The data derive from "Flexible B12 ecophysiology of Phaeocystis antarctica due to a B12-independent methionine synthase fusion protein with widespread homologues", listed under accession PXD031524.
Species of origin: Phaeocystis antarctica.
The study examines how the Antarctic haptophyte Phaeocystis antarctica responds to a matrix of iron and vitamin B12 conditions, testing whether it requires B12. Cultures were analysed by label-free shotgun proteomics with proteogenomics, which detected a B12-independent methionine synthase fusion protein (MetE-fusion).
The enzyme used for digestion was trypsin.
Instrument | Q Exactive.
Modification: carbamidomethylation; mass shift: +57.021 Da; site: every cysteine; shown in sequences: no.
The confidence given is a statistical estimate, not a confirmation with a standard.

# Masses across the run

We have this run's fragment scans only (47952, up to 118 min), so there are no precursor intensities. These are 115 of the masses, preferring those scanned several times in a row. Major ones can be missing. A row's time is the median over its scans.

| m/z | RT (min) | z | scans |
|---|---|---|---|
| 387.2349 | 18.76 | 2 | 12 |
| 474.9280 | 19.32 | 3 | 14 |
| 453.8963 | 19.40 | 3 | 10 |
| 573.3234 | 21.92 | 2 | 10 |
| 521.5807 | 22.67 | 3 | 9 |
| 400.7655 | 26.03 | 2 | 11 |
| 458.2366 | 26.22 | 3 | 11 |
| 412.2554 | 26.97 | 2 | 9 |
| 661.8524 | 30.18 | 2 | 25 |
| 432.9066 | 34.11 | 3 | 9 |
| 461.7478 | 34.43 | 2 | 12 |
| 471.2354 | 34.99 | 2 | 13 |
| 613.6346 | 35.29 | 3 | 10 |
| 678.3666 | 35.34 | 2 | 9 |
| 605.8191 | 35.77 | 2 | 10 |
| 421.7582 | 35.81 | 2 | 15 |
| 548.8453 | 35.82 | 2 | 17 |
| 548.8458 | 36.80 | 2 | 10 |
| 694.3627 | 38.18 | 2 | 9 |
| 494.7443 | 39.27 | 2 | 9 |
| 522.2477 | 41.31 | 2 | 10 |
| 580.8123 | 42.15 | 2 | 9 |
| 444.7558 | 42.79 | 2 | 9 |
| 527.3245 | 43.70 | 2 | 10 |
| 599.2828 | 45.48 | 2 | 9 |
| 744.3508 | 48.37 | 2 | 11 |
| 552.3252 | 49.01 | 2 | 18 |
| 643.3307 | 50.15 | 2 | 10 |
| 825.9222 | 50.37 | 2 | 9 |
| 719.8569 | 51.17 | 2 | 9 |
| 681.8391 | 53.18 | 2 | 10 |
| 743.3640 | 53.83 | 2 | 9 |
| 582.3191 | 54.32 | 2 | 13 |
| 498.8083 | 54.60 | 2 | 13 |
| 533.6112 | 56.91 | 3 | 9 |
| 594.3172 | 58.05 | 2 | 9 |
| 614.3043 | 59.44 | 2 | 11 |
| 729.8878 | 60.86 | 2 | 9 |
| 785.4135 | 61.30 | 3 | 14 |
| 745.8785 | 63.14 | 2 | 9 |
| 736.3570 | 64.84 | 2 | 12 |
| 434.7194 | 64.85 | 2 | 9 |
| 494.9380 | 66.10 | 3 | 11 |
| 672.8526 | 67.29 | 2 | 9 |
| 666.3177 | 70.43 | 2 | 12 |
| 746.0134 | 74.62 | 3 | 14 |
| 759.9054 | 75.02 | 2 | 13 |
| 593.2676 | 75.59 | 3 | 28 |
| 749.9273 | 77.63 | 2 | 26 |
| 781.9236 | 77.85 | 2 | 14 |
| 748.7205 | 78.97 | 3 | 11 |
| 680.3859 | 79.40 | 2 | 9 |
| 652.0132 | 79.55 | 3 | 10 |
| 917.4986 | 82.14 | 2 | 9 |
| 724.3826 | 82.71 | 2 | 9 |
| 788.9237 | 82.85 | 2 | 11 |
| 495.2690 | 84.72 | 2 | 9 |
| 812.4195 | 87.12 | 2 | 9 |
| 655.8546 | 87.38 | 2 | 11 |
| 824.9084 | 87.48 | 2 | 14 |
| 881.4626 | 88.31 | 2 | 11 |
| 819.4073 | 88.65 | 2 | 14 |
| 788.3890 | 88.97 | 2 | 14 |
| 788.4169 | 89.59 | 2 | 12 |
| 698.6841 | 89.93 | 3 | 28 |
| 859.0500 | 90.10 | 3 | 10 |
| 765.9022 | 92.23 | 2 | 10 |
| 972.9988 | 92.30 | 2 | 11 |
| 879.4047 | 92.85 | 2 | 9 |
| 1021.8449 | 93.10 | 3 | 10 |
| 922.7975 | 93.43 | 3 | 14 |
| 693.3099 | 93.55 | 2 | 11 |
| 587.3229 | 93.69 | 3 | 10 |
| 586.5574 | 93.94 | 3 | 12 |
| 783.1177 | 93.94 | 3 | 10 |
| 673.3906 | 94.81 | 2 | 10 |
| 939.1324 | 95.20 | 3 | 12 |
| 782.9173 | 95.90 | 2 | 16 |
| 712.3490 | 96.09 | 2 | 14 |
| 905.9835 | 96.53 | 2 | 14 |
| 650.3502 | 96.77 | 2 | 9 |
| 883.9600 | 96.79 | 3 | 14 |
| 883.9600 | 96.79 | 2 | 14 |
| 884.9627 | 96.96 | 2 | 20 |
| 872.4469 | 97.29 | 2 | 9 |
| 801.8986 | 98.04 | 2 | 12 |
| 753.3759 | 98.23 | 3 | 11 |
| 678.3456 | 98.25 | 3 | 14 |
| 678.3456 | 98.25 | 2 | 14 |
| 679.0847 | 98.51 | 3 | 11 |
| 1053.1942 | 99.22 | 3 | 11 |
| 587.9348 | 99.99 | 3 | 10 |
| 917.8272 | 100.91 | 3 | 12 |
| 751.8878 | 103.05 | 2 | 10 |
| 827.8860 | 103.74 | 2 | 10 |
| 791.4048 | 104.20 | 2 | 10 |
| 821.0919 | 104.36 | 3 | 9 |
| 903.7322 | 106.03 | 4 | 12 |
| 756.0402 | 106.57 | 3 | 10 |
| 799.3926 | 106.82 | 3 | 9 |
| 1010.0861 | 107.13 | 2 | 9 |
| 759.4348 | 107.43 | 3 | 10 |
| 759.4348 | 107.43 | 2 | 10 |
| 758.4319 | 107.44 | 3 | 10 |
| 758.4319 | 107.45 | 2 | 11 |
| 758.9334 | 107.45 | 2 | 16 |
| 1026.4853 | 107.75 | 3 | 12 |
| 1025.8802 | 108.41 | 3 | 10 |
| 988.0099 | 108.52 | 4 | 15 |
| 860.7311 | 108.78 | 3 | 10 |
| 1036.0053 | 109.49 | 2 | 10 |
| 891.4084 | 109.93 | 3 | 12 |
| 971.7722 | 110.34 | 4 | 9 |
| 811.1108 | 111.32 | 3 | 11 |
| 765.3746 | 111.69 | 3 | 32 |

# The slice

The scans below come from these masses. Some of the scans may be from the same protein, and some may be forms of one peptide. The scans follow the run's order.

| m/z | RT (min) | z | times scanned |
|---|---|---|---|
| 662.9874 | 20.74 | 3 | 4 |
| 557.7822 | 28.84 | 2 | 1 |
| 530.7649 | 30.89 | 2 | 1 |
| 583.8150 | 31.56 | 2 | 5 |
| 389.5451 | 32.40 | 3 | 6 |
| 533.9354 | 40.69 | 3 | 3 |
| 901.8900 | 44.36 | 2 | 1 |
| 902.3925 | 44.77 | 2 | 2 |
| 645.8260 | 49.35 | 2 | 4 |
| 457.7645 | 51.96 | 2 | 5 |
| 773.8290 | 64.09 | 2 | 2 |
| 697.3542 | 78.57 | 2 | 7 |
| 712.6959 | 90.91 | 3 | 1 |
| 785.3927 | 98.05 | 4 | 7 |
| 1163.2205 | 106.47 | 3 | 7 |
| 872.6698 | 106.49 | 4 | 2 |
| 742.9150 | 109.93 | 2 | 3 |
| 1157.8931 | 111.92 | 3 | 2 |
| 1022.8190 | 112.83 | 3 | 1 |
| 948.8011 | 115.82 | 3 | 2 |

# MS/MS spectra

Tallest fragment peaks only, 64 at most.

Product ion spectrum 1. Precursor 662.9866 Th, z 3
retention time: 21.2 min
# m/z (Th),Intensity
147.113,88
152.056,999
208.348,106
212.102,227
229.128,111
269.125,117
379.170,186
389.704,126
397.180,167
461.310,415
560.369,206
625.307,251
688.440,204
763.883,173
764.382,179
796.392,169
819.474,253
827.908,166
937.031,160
Top hit: GGPGGAGGGGGGPM(+15.99)GQMQVGK(+42.05)SK
Confidence: 0.30
Alternative assignments: something else (0.70)
From: AAA+ ATPase domain-containing protein (PANT1444_LOCUS8057, A0A7S0EH16), if the peptide is right
Peak labels:
147.113 → y(1)
212.102 → b(3)
269.125 → b(4)
379.170 → b(6)-H2O
397.180 → b(6)
461.310 → y(4)
560.369 → y(5)
688.440 → y(6)
819.474 → y(7)

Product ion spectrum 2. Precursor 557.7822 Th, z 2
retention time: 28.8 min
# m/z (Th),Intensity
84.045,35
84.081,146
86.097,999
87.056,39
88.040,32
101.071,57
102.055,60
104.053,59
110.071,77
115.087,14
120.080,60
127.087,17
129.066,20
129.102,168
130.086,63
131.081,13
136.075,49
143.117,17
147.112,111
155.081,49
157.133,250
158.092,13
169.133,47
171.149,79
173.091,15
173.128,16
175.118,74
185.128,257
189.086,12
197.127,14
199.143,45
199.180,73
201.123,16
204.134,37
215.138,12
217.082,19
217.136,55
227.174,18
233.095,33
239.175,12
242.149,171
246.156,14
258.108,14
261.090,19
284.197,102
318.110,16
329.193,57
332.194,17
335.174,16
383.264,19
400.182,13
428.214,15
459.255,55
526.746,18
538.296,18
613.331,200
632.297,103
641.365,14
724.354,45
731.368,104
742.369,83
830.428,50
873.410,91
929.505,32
Top hit: GAIMEGPPGTGK
Confidence: 0.99
From: AAA+ ATPase domain-containing protein (PANT1444_LOCUS8057, A0A7S0EH16)
Peak labels:
84.045 → E-H2O immonium
84.081 → K-NH3 immonium
86.097 → L/I immonium
101.071 → a(2)
102.055 → E immonium
104.053 → M immonium
127.087 → int(GP-CO)
129.066 → b(2)
129.102 → y(1)-H2O
130.086 → y(1)-NH3
147.112 → y(1)
155.081 → int(GP)
204.134 → y(2)
233.095 → int(ME-CO)
242.149 → b(3)
261.090 → int(ME)
318.110 → int(MEG)
459.255 → y(5)
538.296 → y(6)-H2O
613.331 → y(7)
724.354 → y(8)-H2O
742.369 → y(8)
873.410 → y(9)
Probably mixed in: AIVVVGNEQGK (2+, m/z 557.32): b(2) 185.128, b(3) 284.197, y(3) 332.194, b(4) 383.264, y(6) 632.297, y(7) 731.368, y(9) 929.505

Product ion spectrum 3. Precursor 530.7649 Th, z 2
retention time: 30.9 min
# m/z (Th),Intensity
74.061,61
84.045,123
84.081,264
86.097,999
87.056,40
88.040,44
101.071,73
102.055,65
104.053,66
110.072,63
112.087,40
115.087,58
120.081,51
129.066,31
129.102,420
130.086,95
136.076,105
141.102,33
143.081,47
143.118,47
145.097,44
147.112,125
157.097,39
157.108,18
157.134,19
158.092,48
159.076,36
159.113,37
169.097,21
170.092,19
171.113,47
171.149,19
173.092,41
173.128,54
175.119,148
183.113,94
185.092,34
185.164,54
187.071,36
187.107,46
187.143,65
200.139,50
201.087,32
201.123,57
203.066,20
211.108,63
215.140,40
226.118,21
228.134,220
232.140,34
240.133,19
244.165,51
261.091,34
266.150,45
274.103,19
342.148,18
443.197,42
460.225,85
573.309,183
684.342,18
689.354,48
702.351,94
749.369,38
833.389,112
Top hit: LNMEINNGR
Confidence: 0.99
From: Chlorophyll a-b binding protein, chloroplastic (PANT1444_LOCUS7748, A0A7S0EGL1)
Peak labels:
84.045 → E-H2O immonium
86.097 → L/I immonium
87.056 → N immonium
102.055 → E immonium
104.053 → M immonium
112.087 → R-NH3 immonium
157.108 → y(1)-H2O
158.092 → y(1)-NH3
175.119 → y(1)
200.139 → a(2)
211.108 → b(2)-NH3
228.134 → b(2)
232.140 → y(2)
261.091 → int(ME)
342.148 → b(3)-NH3
443.197 → y(4)-NH3
460.225 → y(4)
573.309 → y(5)
684.342 → y(6)-H2O
702.351 → y(6)
833.389 → y(7)

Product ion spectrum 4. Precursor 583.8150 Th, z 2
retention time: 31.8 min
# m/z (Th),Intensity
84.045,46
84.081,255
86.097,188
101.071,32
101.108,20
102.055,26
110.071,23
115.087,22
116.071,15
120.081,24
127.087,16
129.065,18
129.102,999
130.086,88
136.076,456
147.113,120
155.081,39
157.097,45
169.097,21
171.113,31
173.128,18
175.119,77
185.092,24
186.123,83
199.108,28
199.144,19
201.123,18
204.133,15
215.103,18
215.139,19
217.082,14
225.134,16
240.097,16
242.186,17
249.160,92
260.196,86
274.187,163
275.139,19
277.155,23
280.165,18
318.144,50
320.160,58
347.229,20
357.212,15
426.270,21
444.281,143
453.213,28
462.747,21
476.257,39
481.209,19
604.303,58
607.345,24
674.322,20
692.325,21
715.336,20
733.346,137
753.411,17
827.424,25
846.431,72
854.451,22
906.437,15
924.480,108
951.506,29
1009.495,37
Top hit: GGKPGYYPSLK
Confidence: 0.95
From: Chlorophyll a-b binding protein, chloroplastic (PANT1444_LOCUS7748, A0A7S0EGL1)
Peak labels:
84.081 → K-NH3 immonium
86.097 → L/I immonium
101.108 → K immonium
129.102 → y(1)-H2O
130.086 → y(1)-NH3
136.076 → Y immonium
147.113 → y(1)
225.134 → b(3)-H2O
242.186 → y(2)-H2O
260.196 → y(2)
318.144 → int(PGY)
347.229 → y(3)
426.270 → y(4)-H2O
444.281 → y(4)
462.747 → y(8)++
481.209 → int(PGYY)
607.345 → y(5)
827.424 → y(7)
924.480 → y(8)
Probably mixed in: GVYIEQSDVR (2+, m/z 583.30): b(2) 157.097, y(1) 175.119, y(2) 274.187, b(3) 320.160, y(5) 604.303, y(6) 733.346, y(7) 846.431, y(8) 1009.495

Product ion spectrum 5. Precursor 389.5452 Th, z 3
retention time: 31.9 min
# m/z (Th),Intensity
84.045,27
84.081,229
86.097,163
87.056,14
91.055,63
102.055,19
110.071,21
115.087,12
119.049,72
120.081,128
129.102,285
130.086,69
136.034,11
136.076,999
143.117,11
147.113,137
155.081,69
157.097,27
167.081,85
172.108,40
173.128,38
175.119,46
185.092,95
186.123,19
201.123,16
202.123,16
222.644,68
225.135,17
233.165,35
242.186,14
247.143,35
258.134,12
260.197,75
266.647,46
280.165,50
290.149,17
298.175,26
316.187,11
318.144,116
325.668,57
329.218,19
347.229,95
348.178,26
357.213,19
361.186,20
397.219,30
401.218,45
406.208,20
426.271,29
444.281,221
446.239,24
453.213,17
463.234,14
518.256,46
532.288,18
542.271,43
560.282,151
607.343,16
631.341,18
Same neutral mass as scan 4, in a different charge state and at about the same time. Recurring here: scan 4's y(1), y(2), y(3), y(4) and y(5).
Top hit: GGKPGYYPSLK
Confidence: 0.99
From: Chlorophyll a-b binding protein, chloroplastic (PANT1444_LOCUS7748, A0A7S0EGL1)
Peak labels:
84.081 → K-NH3 immonium
86.097 → L/I immonium
87.056 → a(2)
129.102 → y(1)-H2O
130.086 → y(1)-NH3
136.076 → Y immonium
147.113 → y(1)
155.081 → int(PG)
157.097 → int(PS-CO)
167.081 → int(PS-H2O)
173.128 → int(SL-CO)
185.092 → int(PS)
186.123 → int(GK)
201.123 → int(SL)
222.644 → y(4)++
225.135 → b(3)-H2O
242.186 → y(2)-H2O
260.197 → y(2)
280.165 → int(PSL-H2O)
298.175 → int(PSL)
318.144 → int(PGY)
329.218 → y(3)-H2O
347.229 → y(3)
397.219 → b(5)
426.271 → y(4)-H2O
444.281 → y(4)
446.239 → int(KPGY)
532.288 → a(6)
542.271 → b(6)-H2O
560.282 → b(6)
607.343 → y(5)

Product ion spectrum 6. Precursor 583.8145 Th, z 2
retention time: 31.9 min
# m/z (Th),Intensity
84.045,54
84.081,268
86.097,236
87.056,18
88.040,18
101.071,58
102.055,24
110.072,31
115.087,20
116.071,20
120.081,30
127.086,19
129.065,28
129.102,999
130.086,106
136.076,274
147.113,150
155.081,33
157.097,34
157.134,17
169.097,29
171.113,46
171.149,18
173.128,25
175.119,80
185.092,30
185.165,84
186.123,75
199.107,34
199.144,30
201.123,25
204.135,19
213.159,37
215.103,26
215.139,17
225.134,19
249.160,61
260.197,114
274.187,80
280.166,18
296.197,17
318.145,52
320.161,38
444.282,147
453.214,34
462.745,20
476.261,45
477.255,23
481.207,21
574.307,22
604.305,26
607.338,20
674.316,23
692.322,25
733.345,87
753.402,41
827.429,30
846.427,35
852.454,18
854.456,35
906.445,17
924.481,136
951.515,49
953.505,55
The same neutral mass as scan 5, at another charge and at about the same time. Recurring here: that scan's y(1), y(2) and y(4).
Top hit: GGKPGYYPSLK
Confidence: 0.98
From: Chlorophyll a-b binding protein, chloroplastic (PANT1444_LOCUS7748, A0A7S0EGL1)
Peak labels:
84.081 → K-NH3 immonium
86.097 → L/I immonium
87.056 → a(2)
129.102 → y(1)-H2O
130.086 → y(1)-NH3
136.076 → Y immonium
147.113 → y(1)
225.134 → b(3)-H2O
260.197 → y(2)
318.145 → int(PGY)
444.282 → y(4)
462.745 → y(8)++
481.207 → int(PGYY)
827.429 → y(7)
924.481 → y(8)
Probably mixed in: GVYIEQSDVR (2+, m/z 583.30): b(2) 157.097, y(1) 175.119, y(2) 274.187, b(3) 320.161, y(5) 604.305, y(6) 733.345, y(7) 846.427

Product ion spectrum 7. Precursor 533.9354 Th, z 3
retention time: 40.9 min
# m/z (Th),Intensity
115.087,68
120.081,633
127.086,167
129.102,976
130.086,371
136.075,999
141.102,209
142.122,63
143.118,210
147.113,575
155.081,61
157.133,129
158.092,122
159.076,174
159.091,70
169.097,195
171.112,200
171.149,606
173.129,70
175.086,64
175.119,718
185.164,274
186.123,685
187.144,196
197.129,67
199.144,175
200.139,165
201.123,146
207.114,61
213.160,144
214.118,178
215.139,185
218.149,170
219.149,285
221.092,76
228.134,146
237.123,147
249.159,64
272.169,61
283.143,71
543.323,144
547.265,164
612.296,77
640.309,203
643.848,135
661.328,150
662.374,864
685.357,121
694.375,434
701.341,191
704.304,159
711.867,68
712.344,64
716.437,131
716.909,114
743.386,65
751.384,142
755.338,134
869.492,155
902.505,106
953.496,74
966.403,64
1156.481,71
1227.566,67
Top hit: unidentified

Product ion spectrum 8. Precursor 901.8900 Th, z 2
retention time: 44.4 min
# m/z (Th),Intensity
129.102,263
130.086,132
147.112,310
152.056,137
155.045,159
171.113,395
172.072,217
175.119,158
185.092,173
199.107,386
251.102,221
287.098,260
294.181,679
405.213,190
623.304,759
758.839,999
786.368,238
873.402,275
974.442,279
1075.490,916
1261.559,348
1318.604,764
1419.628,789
Top hit: GNDPTGGETTSYAEEFK
Confidence: 0.99
From: Catalase-peroxidase (PANT1444_LOCUS22079, A0A7S0NGX7)
Peak labels:
129.102 → y(1)-H2O
130.086 → y(1)-NH3
147.112 → y(1)
155.045 → b(2)-NH3
171.113 → int(PT-CO)
172.072 → b(2)
199.107 → int(PT)
251.102 → int(SY)
287.098 → b(3)
294.181 → y(2)
405.213 → y(3)-H2O
623.304 → y(5)
758.839 → y(14)++
786.368 → y(6)
873.402 → y(7)
974.442 → y(8)
1075.490 → y(9)
1261.559 → y(11)
1419.628 → y(13)

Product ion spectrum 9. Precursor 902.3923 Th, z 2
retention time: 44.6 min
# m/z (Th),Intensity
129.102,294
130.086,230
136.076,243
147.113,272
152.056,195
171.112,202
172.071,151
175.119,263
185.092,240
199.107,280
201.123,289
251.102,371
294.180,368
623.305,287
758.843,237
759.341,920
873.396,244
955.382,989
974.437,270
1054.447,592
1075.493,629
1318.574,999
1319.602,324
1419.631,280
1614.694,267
Top hit: GNDPTGGETTSYAEEFK at M+1
Confidence: 0.99
From: Catalase-peroxidase (PANT1444_LOCUS22079, A0A7S0NGX7)
Peak labels:
129.102 → y(1)-H2O
130.086 → y(1)-NH3
136.076 → Y immonium
147.113 → y(1)
171.112 → int(PT-CO)
172.071 → b(2)
199.107 → int(PT)
251.102 → int(SY)
294.180 → y(2)
623.305 → y(5)
758.843 → y(14)++
759.341 → y(14)++ isotope
873.396 → y(7)
974.437 → y(8)
1075.493 → y(9)
1318.574 → y(12)
1419.631 → y(13)
1614.694 → y(15)-NH3

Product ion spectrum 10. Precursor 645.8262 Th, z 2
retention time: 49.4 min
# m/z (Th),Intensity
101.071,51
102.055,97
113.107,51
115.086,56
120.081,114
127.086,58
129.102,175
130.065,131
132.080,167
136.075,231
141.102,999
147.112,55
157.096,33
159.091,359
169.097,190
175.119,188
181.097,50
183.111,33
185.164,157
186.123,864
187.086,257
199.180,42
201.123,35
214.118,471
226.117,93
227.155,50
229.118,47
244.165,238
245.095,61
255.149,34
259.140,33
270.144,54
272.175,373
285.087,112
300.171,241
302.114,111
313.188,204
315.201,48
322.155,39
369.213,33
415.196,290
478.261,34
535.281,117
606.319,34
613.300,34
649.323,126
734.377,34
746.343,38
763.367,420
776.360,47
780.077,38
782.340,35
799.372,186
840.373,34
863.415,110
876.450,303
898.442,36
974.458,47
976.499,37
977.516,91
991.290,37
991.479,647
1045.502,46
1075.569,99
Top hit: LWDLNNGTTTR
Confidence: 0.99
From: Guanine nucleotide-binding protein subunit beta-like protein (PANT1444_LOCUS20531, A0A7S0I4M9)
Peak labels:
159.091 → W immonium
175.119 → y(1)
259.140 → y(2)-NH3
272.175 → a(2)
300.171 → b(2)
415.196 → b(3)
478.261 → y(4)
535.281 → y(5)
649.323 → y(6)
746.343 → y(7)-NH3
763.367 → y(7)
876.450 → y(8)
974.458 → y(9)-NH3
991.479 → y(9)

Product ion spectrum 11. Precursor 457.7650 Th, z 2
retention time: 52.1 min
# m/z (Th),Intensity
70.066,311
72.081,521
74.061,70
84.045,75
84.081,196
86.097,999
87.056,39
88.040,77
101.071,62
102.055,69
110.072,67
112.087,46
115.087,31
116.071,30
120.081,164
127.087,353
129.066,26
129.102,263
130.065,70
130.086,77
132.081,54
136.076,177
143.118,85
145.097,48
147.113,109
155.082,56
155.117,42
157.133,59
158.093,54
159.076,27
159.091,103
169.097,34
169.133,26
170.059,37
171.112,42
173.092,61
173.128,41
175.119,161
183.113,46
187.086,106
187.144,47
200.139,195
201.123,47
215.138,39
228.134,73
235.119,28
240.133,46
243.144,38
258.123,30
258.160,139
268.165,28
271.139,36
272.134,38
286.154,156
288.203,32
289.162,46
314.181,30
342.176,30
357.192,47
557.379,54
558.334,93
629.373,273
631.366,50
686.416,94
Top hit: VWAVGIGGR
Confidence: 0.98
From: Guanine nucleotide-binding protein subunit beta-like protein (PANT1444_LOCUS20531, A0A7S0I4M9)
Peak labels:
72.081 → V immonium
86.097 → L/I immonium
112.087 → R-NH3 immonium
158.093 → y(1)-NH3
159.091 → W immonium
175.119 → y(1)
228.134 → int(AVG)
258.160 → a(2)
272.134 → y(3)-NH3
286.154 → b(2)
289.162 → y(3)
357.192 → b(3)
558.334 → y(6)
629.373 → y(7)

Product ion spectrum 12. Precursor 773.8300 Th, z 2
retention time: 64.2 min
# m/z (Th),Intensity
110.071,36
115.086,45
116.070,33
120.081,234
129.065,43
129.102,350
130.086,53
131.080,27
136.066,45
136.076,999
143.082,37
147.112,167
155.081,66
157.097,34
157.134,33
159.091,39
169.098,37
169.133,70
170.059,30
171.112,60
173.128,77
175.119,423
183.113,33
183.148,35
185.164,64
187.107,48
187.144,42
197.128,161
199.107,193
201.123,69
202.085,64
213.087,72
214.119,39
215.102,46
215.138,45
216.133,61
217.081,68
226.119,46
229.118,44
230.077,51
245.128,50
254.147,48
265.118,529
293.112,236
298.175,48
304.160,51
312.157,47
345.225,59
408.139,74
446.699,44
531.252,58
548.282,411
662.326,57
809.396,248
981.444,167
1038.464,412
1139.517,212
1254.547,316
Top hit: YEDTGGDFNPFER
Confidence: 0.99
From: Alkyl hydroperoxide reductase subunit C/ Thiol specific antioxidant domain-containing protein (PANT1444_LOCUS21085, A0A7S0I5C3)
Peak labels:
120.081 → F immonium
136.076 → Y immonium
175.119 → y(1)
217.081 → int(DT)
230.077 → int(GGD)
245.128 → int(PF)
265.118 → a(2)
293.112 → b(2)
304.160 → y(2)
408.139 → b(3)
531.252 → y(4)-NH3
548.282 → y(4)
662.326 → y(5)
809.396 → y(6)
981.444 → y(8)
1038.464 → y(9)
1139.517 → y(10)
1254.547 → y(11)

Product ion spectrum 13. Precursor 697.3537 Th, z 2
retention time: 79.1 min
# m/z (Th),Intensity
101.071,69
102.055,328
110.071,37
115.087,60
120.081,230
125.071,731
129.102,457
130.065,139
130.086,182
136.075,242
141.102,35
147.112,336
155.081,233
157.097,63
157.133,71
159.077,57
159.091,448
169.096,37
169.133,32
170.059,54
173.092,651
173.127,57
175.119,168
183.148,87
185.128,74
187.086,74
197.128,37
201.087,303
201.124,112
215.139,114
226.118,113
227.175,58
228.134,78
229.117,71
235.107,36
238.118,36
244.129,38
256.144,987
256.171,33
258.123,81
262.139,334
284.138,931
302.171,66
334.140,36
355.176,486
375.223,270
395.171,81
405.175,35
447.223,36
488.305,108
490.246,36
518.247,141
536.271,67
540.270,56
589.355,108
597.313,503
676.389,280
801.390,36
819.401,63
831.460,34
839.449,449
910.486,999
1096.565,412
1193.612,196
Top hit: AEPWAYSTLLDK
Confidence: 0.99
From: AAA+ ATPase domain-containing protein (PANT1444_LOCUS8057, A0A7S0EH16)
Peak labels:
102.055 → E immonium
129.102 → y(1)-H2O
130.086 → y(1)-NH3
136.075 → Y immonium
147.112 → y(1)
159.091 → W immonium
173.092 → a(2)
197.128 → int(TL-H2O)
201.087 → b(2)
201.124 → int(LD-CO)
215.139 → int(TL)
227.175 → int(LL)
229.117 → int(LD)
235.107 → int(AY)
244.129 → y(2)-H2O
256.144 → int(PW-CO)
258.123 → int(WA)
262.139 → y(2)
284.138 → int(PW)
302.171 → int(STL)
355.176 → int(PWA)
375.223 → y(3)
488.305 → y(4)
540.270 → y(9)-NH3++
589.355 → y(5)
597.313 → y(10)++
676.389 → y(6)
839.449 → y(7)
910.486 → y(8)
1096.565 → y(9)
1193.612 → y(10)

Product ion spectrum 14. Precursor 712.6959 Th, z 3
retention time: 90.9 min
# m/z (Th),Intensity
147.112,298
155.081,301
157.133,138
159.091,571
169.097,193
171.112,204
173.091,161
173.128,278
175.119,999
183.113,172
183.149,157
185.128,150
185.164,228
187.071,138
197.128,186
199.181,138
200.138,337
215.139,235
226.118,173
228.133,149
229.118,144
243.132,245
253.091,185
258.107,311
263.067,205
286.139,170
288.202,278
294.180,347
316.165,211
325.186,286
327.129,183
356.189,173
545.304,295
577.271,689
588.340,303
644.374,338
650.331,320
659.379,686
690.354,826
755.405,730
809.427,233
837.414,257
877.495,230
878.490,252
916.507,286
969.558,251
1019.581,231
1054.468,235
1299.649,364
Top hit: DHPVQLFPGGDSELVQELR
Confidence: 0.90
From: AAA+ ATPase domain-containing protein (PANT1444_LOCUS8057, A0A7S0EH16)
Peak labels:
175.119 → y(1)
253.091 → b(2)
288.202 → y(2)
325.186 → int(PVQ)
327.129 → int(PGGD)
545.304 → y(4)
577.271 → b(5)
644.374 → y(5)
650.331 → y(12)++
690.354 → b(6)
809.427 → a(7)
837.414 → b(7)
1299.649 → y(12)

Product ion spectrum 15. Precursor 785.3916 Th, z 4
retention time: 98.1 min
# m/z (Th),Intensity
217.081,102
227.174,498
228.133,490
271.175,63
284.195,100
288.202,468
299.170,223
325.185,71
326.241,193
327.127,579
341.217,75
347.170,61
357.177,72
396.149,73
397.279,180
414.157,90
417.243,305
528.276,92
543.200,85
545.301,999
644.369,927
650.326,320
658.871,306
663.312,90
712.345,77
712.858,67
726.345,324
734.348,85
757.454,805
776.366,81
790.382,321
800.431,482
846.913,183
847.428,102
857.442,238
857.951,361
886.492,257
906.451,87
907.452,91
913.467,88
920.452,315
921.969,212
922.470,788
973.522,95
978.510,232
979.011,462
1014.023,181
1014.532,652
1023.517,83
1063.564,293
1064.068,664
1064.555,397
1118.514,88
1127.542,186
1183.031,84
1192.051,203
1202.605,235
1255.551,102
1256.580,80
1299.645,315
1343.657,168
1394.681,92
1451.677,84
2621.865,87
Compared with scan 14, the neutral mass is about 1002.47 Da heavier. Recurring here: that scan's y(2), y(4), y(5), y(12) and y(12)++. Shifted by that mass: that scan's b(2) to 1255.551 (b(12) here).
Top hit: GAVAFDQEGKDHPVQLFPGGDSELVQELR
Confidence: 0.99
From: AAA+ ATPase domain-containing protein (PANT1444_LOCUS8057, A0A7S0EH16)
Peak labels:
217.081 → int(SE)
228.133 → b(3)
271.175 → y(2)-NH3
288.202 → y(2)
299.170 → b(4)
325.185 → int(PVQ)
327.127 → int(PGGD)
341.217 → int(VQL)
357.177 → int(VQE)
414.157 → int(PGGDS)
417.243 → y(3)
528.276 → y(4)-NH3
543.200 → int(PGGDSE)
545.301 → y(4)
644.369 → y(5)
650.326 → y(12)++
726.345 → b(14)++
757.454 → y(6)
790.382 → b(15)++
846.913 → b(16)++
886.492 → y(7)
920.452 → b(17)++
973.522 → y(8)
1118.514 → b(11)
1183.031 → b(23)-NH3++
1202.605 → y(11)
1255.551 → b(12)
1299.645 → y(12)
1451.677 → b(14)

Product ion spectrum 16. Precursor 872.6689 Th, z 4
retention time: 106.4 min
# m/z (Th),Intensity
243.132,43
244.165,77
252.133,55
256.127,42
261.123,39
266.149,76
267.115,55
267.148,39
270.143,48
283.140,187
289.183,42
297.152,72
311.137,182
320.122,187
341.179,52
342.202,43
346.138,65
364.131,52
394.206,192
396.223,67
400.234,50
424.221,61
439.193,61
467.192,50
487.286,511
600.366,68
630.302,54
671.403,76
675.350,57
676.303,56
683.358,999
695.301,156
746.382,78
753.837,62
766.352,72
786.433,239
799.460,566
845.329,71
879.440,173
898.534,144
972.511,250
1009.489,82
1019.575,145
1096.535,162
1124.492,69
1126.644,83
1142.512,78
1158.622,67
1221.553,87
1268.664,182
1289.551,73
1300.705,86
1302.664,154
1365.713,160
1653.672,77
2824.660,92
Top hit: FGDFFGSSPTVM(+15.99)FSEIAAAGSPPAQWDALPTAAK
Confidence: 0.90
From: Chlorophyll a-b binding protein, chloroplastic (PANT1444_LOCUS7748, A0A7S0EGL1)
Peak labels:
243.132 → int(EI)
252.133 → int(PTA-H2O)
266.149 → int(PPA)
270.143 → int(PTA)
289.183 → y(3)
297.152 → int(PAQ)
320.122 → b(3)
341.179 → int(PTAA)
394.206 → int(PPAQ)
439.193 → a(4)
467.192 → b(4)
487.286 → y(5)
600.366 → y(6)
671.403 → y(7)
683.358 → y(13)++
746.382 → y(15)-H2O++
786.433 → y(8)
972.511 → y(9)
1124.492 → b(11)-H2O
1142.512 → b(11)
1268.664 → y(12)
1289.551 → b(12)
1365.713 → y(13)

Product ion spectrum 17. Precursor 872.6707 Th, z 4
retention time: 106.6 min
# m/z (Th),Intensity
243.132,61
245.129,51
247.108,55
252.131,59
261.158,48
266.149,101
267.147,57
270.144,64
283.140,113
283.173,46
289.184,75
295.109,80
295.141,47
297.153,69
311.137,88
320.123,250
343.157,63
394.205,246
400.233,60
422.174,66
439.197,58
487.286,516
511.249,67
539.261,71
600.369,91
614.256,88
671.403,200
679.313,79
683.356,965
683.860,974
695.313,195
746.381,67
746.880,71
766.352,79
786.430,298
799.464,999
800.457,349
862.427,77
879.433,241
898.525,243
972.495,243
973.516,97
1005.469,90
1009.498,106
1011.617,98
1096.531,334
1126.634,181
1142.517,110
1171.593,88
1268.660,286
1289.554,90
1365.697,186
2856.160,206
Same precursor as scan 16 and at about the same time. Shared peaks include that scan's y(5), y(6), y(7), y(8), y(9), y(12), y(13) and y(13)++.
Top hit: FGDFFGSSPTVM(+15.99)FSEIAAAGSPPAQWDALPTAAK
Confidence: 0.90
From: Chlorophyll a-b binding protein, chloroplastic (PANT1444_LOCUS7748, A0A7S0EGL1)
Peak labels:
252.131 → int(PTA-H2O)
266.149 → int(PPA)
270.144 → int(PTA)
289.184 → y(3)
297.153 → int(PAQ)
320.123 → b(3)
394.205 → int(PPAQ)
439.197 → int(FFGS)
487.286 → y(5)
600.369 → y(6)
614.256 → b(5)
671.403 → y(7)
683.356 → y(13)++
683.860 → y(13)++ isotope
695.313 → int(PPAQWD)
746.381 → y(15)-H2O++
746.880 → y(15)-NH3++
786.430 → y(8)
972.495 → y(9)
1142.517 → b(11)
1171.593 → y(11)
1268.660 → y(12)
1289.554 → b(12)
1365.697 → y(13)

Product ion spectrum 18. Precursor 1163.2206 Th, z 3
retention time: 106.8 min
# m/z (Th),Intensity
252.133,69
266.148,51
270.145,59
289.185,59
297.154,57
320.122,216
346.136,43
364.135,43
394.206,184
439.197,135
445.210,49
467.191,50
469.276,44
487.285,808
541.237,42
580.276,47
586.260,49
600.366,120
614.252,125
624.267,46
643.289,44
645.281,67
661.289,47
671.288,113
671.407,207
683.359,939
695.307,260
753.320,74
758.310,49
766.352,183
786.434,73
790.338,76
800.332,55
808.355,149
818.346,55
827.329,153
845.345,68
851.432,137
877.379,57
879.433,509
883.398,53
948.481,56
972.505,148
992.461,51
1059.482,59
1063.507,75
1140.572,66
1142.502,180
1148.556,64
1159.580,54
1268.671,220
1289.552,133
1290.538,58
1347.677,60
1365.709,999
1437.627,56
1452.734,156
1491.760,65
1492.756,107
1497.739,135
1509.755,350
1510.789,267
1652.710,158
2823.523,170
The same neutral mass as scan 16, at another charge and at about the same time. Shared peaks include scan 16's y(5), y(6), y(7), y(8), y(9), y(12), y(13) and y(13)++.
Top hit: FGDFFGSSPTVM(+15.99)FSEIAAAGSPPAQWDALPTAAK
Confidence: 0.99
From: Chlorophyll a-b binding protein, chloroplastic (PANT1444_LOCUS7748, A0A7S0EGL1)
Peak labels:
252.133 → int(PTA-H2O)
266.148 → int(PPA)
270.145 → int(PTA)
289.185 → y(3)
297.154 → int(PAQ)
320.122 → b(3)
394.206 → int(PPAQ)
439.197 → a(4)
445.210 → int(PTVM(+15.99))
467.191 → b(4)
469.276 → y(5)-H2O
487.285 → y(5)
586.260 → a(5)
600.366 → y(6)
614.252 → b(5)
671.288 → b(6)
671.407 → y(7)
683.359 → y(13)++
695.307 → int(PPAQWD)
758.310 → b(7)
786.434 → y(8)
827.329 → b(8)-H2O
845.345 → b(8)
972.505 → y(9)
1142.502 → b(11)
1268.671 → y(12)
1289.552 → b(12)
1347.677 → y(13)-H2O
1365.709 → y(13)
1452.734 → y(14)
1491.760 → y(15)-H2O
1492.756 → y(15)-NH3
1509.755 → y(15)
1652.710 → b(15)

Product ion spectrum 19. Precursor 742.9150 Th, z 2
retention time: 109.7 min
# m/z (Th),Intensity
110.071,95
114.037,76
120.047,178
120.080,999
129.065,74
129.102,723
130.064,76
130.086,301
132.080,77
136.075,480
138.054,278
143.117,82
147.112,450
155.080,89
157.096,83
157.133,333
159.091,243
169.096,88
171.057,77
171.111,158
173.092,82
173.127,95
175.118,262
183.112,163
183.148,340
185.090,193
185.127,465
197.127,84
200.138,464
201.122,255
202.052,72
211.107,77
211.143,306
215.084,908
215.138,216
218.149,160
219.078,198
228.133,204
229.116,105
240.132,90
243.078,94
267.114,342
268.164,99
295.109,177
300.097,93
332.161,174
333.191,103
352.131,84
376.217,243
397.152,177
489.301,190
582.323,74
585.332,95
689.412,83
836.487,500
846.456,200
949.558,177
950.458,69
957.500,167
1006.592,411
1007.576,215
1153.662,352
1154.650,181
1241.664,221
Top hit: LAM(+15.99)FGIFSLISAAK
Confidence: 0.99
From: Chlorophyll a-b binding protein, chloroplastic (PANT1444_LOCUS7748, A0A7S0EGL1)
Peak labels:
120.080 → F immonium
129.102 → y(1)-H2O
130.086 → y(1)-NH3
147.112 → y(1)
157.133 → a(2)
185.127 → b(2)
200.138 → y(2)-H2O
201.122 → y(2)-NH3
218.149 → y(2)
268.164 → b(3)-CH4SO
332.161 → b(3)
352.131 → int(M(+15.99)FG)
376.217 → y(4)
489.301 → y(5)
585.332 → b(6)-CH4SO
689.412 → y(7)
836.487 → y(8)
949.558 → y(9)
1006.592 → y(10)
1153.662 → y(11)

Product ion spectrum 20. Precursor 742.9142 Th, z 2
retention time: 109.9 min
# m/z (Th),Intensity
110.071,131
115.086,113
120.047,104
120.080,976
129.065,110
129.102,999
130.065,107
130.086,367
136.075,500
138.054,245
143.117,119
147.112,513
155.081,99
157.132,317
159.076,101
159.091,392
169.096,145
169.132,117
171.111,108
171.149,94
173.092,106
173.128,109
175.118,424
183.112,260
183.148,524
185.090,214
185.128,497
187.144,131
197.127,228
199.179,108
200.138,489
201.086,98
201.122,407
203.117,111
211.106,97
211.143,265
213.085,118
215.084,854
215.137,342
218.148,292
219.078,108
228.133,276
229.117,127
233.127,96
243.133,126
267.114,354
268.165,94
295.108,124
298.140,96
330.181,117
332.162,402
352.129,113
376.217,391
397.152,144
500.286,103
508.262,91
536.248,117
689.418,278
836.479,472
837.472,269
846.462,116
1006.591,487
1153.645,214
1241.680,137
The same precursor as scan 19 and at about the same time. The peaks in common include scan 19's b(3), y(1), y(2), y(4), y(7), y(8), y(10) and y(11).
Top hit: LAM(+15.99)FGIFSLISAAK
Confidence: 0.99
From: Chlorophyll a-b binding protein, chloroplastic (PANT1444_LOCUS7748, A0A7S0EGL1)
Peak labels:
120.080 → F immonium
129.102 → y(1)-H2O
130.086 → y(1)-NH3
147.112 → y(1)
157.132 → a(2)
185.128 → b(2)
200.138 → y(2)-H2O
201.122 → y(2)-NH3
218.148 → y(2)
268.165 → b(3)-CH4SO
332.162 → b(3)
352.129 → int(M(+15.99)FG)
376.217 → y(4)
536.248 → b(5)
689.418 → y(7)
836.479 → y(8)
1006.591 → y(10)
1153.645 → y(11)

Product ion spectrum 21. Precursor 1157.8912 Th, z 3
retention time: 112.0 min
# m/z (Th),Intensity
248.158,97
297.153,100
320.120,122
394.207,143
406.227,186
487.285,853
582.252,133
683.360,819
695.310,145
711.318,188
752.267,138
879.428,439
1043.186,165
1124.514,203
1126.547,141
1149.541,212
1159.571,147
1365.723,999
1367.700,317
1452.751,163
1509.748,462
Compared with scan 18, this peptide measures about 15.99 Da lighter. Shared peaks include that scan's b(3), y(5), y(13), y(13)++, y(14) and y(15).
Top hit: FGDFFGSSPTVMFSEIAAAGSPPAQWDALPTAAK
Confidence: 0.60
Alternative assignments: something else (0.40)
From: Chlorophyll a-b binding protein, chloroplastic (PANT1444_LOCUS7748, A0A7S0EGL1), if the peptide is right
Peak labels:
297.153 → int(PAQ)
320.120 → b(3)
394.207 → int(PPAQ)
487.285 → y(5)
683.360 → y(13)++
695.310 → int(PPAQWD)
1124.514 → b(11)-H2O
1365.723 → y(13)
1452.751 → y(14)
1509.748 → y(15)

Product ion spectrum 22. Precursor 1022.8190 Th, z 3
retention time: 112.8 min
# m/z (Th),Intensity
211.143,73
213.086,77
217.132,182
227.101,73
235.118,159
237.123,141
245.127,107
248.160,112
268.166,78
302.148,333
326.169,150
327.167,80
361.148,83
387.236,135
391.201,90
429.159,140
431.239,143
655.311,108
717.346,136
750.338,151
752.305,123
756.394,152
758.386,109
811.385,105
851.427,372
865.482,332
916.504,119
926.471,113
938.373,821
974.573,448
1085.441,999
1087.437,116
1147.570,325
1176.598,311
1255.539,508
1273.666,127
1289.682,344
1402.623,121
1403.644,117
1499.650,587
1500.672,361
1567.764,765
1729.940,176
Top hit: YTGVPHPVPLDLYDPFGLFGEMDEETK
Confidence: 0.90
From: Chlorophyll a-b binding protein, chloroplastic (PANT1444_LOCUS7748, A0A7S0EGL1)
Peak labels:
211.143 → int(PL)
213.086 → int(DP)
217.132 → int(PF-CO)
235.118 → int(PH)
237.123 → a(2)
245.127 → int(PF)
248.160 → y(2)
302.148 → int(PFG)
326.169 → int(PLD)
431.239 → int(VPHP)
655.311 → b(6)
717.346 → int(PLDLYD)
750.338 → y(13)++
752.305 → y(6)
851.427 → b(8)
938.373 → y(8)
1085.441 → y(9)
1176.598 → b(11)
1255.539 → y(11)
1289.682 → b(12)
1402.623 → y(12)
1499.650 → y(13)
1567.764 → b(14)

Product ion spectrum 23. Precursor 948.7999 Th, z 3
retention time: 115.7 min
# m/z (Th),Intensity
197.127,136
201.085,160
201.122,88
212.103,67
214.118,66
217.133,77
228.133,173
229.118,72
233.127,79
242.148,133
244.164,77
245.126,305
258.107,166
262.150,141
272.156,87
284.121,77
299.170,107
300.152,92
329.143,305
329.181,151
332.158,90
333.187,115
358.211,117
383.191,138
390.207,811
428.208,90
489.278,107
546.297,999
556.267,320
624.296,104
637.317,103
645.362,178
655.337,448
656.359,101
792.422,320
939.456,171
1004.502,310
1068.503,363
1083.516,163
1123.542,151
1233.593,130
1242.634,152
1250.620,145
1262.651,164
Top hit: AVAGEAGVPFISASGSEFVEM(+15.99)FVGVGASR
Confidence: 0.99
From: AAA+ ATPase domain-containing protein (PANT1444_LOCUS8057, A0A7S0EH16)
Peak labels:
197.127 → int(VP)
201.085 → int(EA)
201.122 → int(IS)
214.118 → int(GVG)
228.133 → int(VAG)
229.118 → int(VE)
242.148 → b(3)
245.126 → y(2)-NH3
258.107 → int(AGE)
262.150 → y(2)
272.156 → int(ISA)
299.170 → b(4)
329.143 → int(AGEA)
333.187 → y(3)
358.211 → int(PFI)
390.207 → y(4)
428.208 → b(5)
489.278 → y(5)
546.297 → y(6)
556.267 → b(7)
637.317 → b(8)-H2O
645.362 → y(7)
655.337 → b(8)
792.422 → y(8)
939.456 → y(9)
1004.502 → y(10)-CH4SO
1068.503 → y(10)

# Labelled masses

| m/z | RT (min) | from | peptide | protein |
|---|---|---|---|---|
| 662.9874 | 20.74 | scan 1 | GGPGGAGGGGGGPM(+15.99)GQMQVGK(+42.05)SK (only a guess) | AAA+ ATPase domain-containing protein (A0A7S0EH16), if the peptide is right |
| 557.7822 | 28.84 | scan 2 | GAIMEGPPGTGK | AAA+ ATPase domain-containing protein (A0A7S0EH16) |
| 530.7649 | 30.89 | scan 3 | LNMEINNGR | Chlorophyll a-b binding protein, chloroplastic (A0A7S0EGL1) |
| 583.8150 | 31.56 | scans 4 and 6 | GGKPGYYPSLK | Chlorophyll a-b binding protein, chloroplastic (A0A7S0EGL1) |
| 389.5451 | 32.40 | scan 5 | GGKPGYYPSLK | Chlorophyll a-b binding protein, chloroplastic (A0A7S0EGL1) |
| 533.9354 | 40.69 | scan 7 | unassigned | - |
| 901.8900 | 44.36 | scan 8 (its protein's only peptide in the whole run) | GNDPTGGETTSYAEEFK | Catalase-peroxidase (A0A7S0NGX7) (rests on one peptide) |
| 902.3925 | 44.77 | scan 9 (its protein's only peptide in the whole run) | GNDPTGGETTSYAEEFK at M+1 | Catalase-peroxidase (A0A7S0NGX7) (rests on one peptide) |
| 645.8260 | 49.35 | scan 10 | LWDLNNGTTTR | Guanine nucleotide-binding protein subunit beta-like protein (A0A7S0I4M9) |
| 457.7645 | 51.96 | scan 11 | VWAVGIGGR | Guanine nucleotide-binding protein subunit beta-like protein (A0A7S0I4M9) |
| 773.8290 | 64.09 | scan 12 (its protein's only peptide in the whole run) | YEDTGGDFNPFER | Alkyl hydroperoxide reductase subunit C/ Thiol specific antioxidant domain-containing protein (A0A7S0I5C3) (rests on one peptide) |
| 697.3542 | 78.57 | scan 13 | AEPWAYSTLLDK | AAA+ ATPase domain-containing protein (A0A7S0EH16) |
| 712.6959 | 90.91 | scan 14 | DHPVQLFPGGDSELVQELR | AAA+ ATPase domain-containing protein (A0A7S0EH16) |
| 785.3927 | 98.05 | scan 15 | GAVAFDQEGKDHPVQLFPGGDSELVQELR | AAA+ ATPase domain-containing protein (A0A7S0EH16) |
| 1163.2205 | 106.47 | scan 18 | FGDFFGSSPTVM(+15.99)FSEIAAAGSPPAQWDALPTAAK | Chlorophyll a-b binding protein, chloroplastic (A0A7S0EGL1) |
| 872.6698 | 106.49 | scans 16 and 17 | FGDFFGSSPTVM(+15.99)FSEIAAAGSPPAQWDALPTAAK | Chlorophyll a-b binding protein, chloroplastic (A0A7S0EGL1) |
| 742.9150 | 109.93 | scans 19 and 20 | LAM(+15.99)FGIFSLISAAK | Chlorophyll a-b binding protein, chloroplastic (A0A7S0EGL1) |
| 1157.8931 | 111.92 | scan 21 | FGDFFGSSPTVMFSEIAAAGSPPAQWDALPTAAK (uncertain) | Chlorophyll a-b binding protein, chloroplastic (A0A7S0EGL1), if the peptide is right |
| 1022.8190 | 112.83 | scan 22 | YTGVPHPVPLDLYDPFGLFGEMDEETK | Chlorophyll a-b binding protein, chloroplastic (A0A7S0EGL1) |
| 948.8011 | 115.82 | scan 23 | AVAGEAGVPFISASGSEFVEM(+15.99)FVGVGASR | AAA+ ATPase domain-containing protein (A0A7S0EH16) |

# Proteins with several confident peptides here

- Scans 2, 13, 14, 15 and 23: 5 peptides of AAA+ ATPase domain-containing protein (PANT1444_LOCUS8057, A0A7S0EH16). These scans cover residues 84-95, 112-140, 258-269 and 275-303 of its 349 residues. Scan 1 may belong here too.
- Scans 3, 4, 5, 6, 16, 17, 18, 19, 20 and 22: 5 peptides of Chlorophyll a-b binding protein, chloroplastic (PANT1444_LOCUS7748, A0A7S0EGL1). These scans cover residues 212-245, 272-282, 287-313 and 317-339 of its 363 residues. Scan 21 may belong here too.
- Scans 10 and 11: 2 peptides of Guanine nucleotide-binding protein subunit beta-like protein (PANT1444_LOCUS20531, A0A7S0I4M9). These scans cover residues 106-116 and 326-334 of its 334 residues.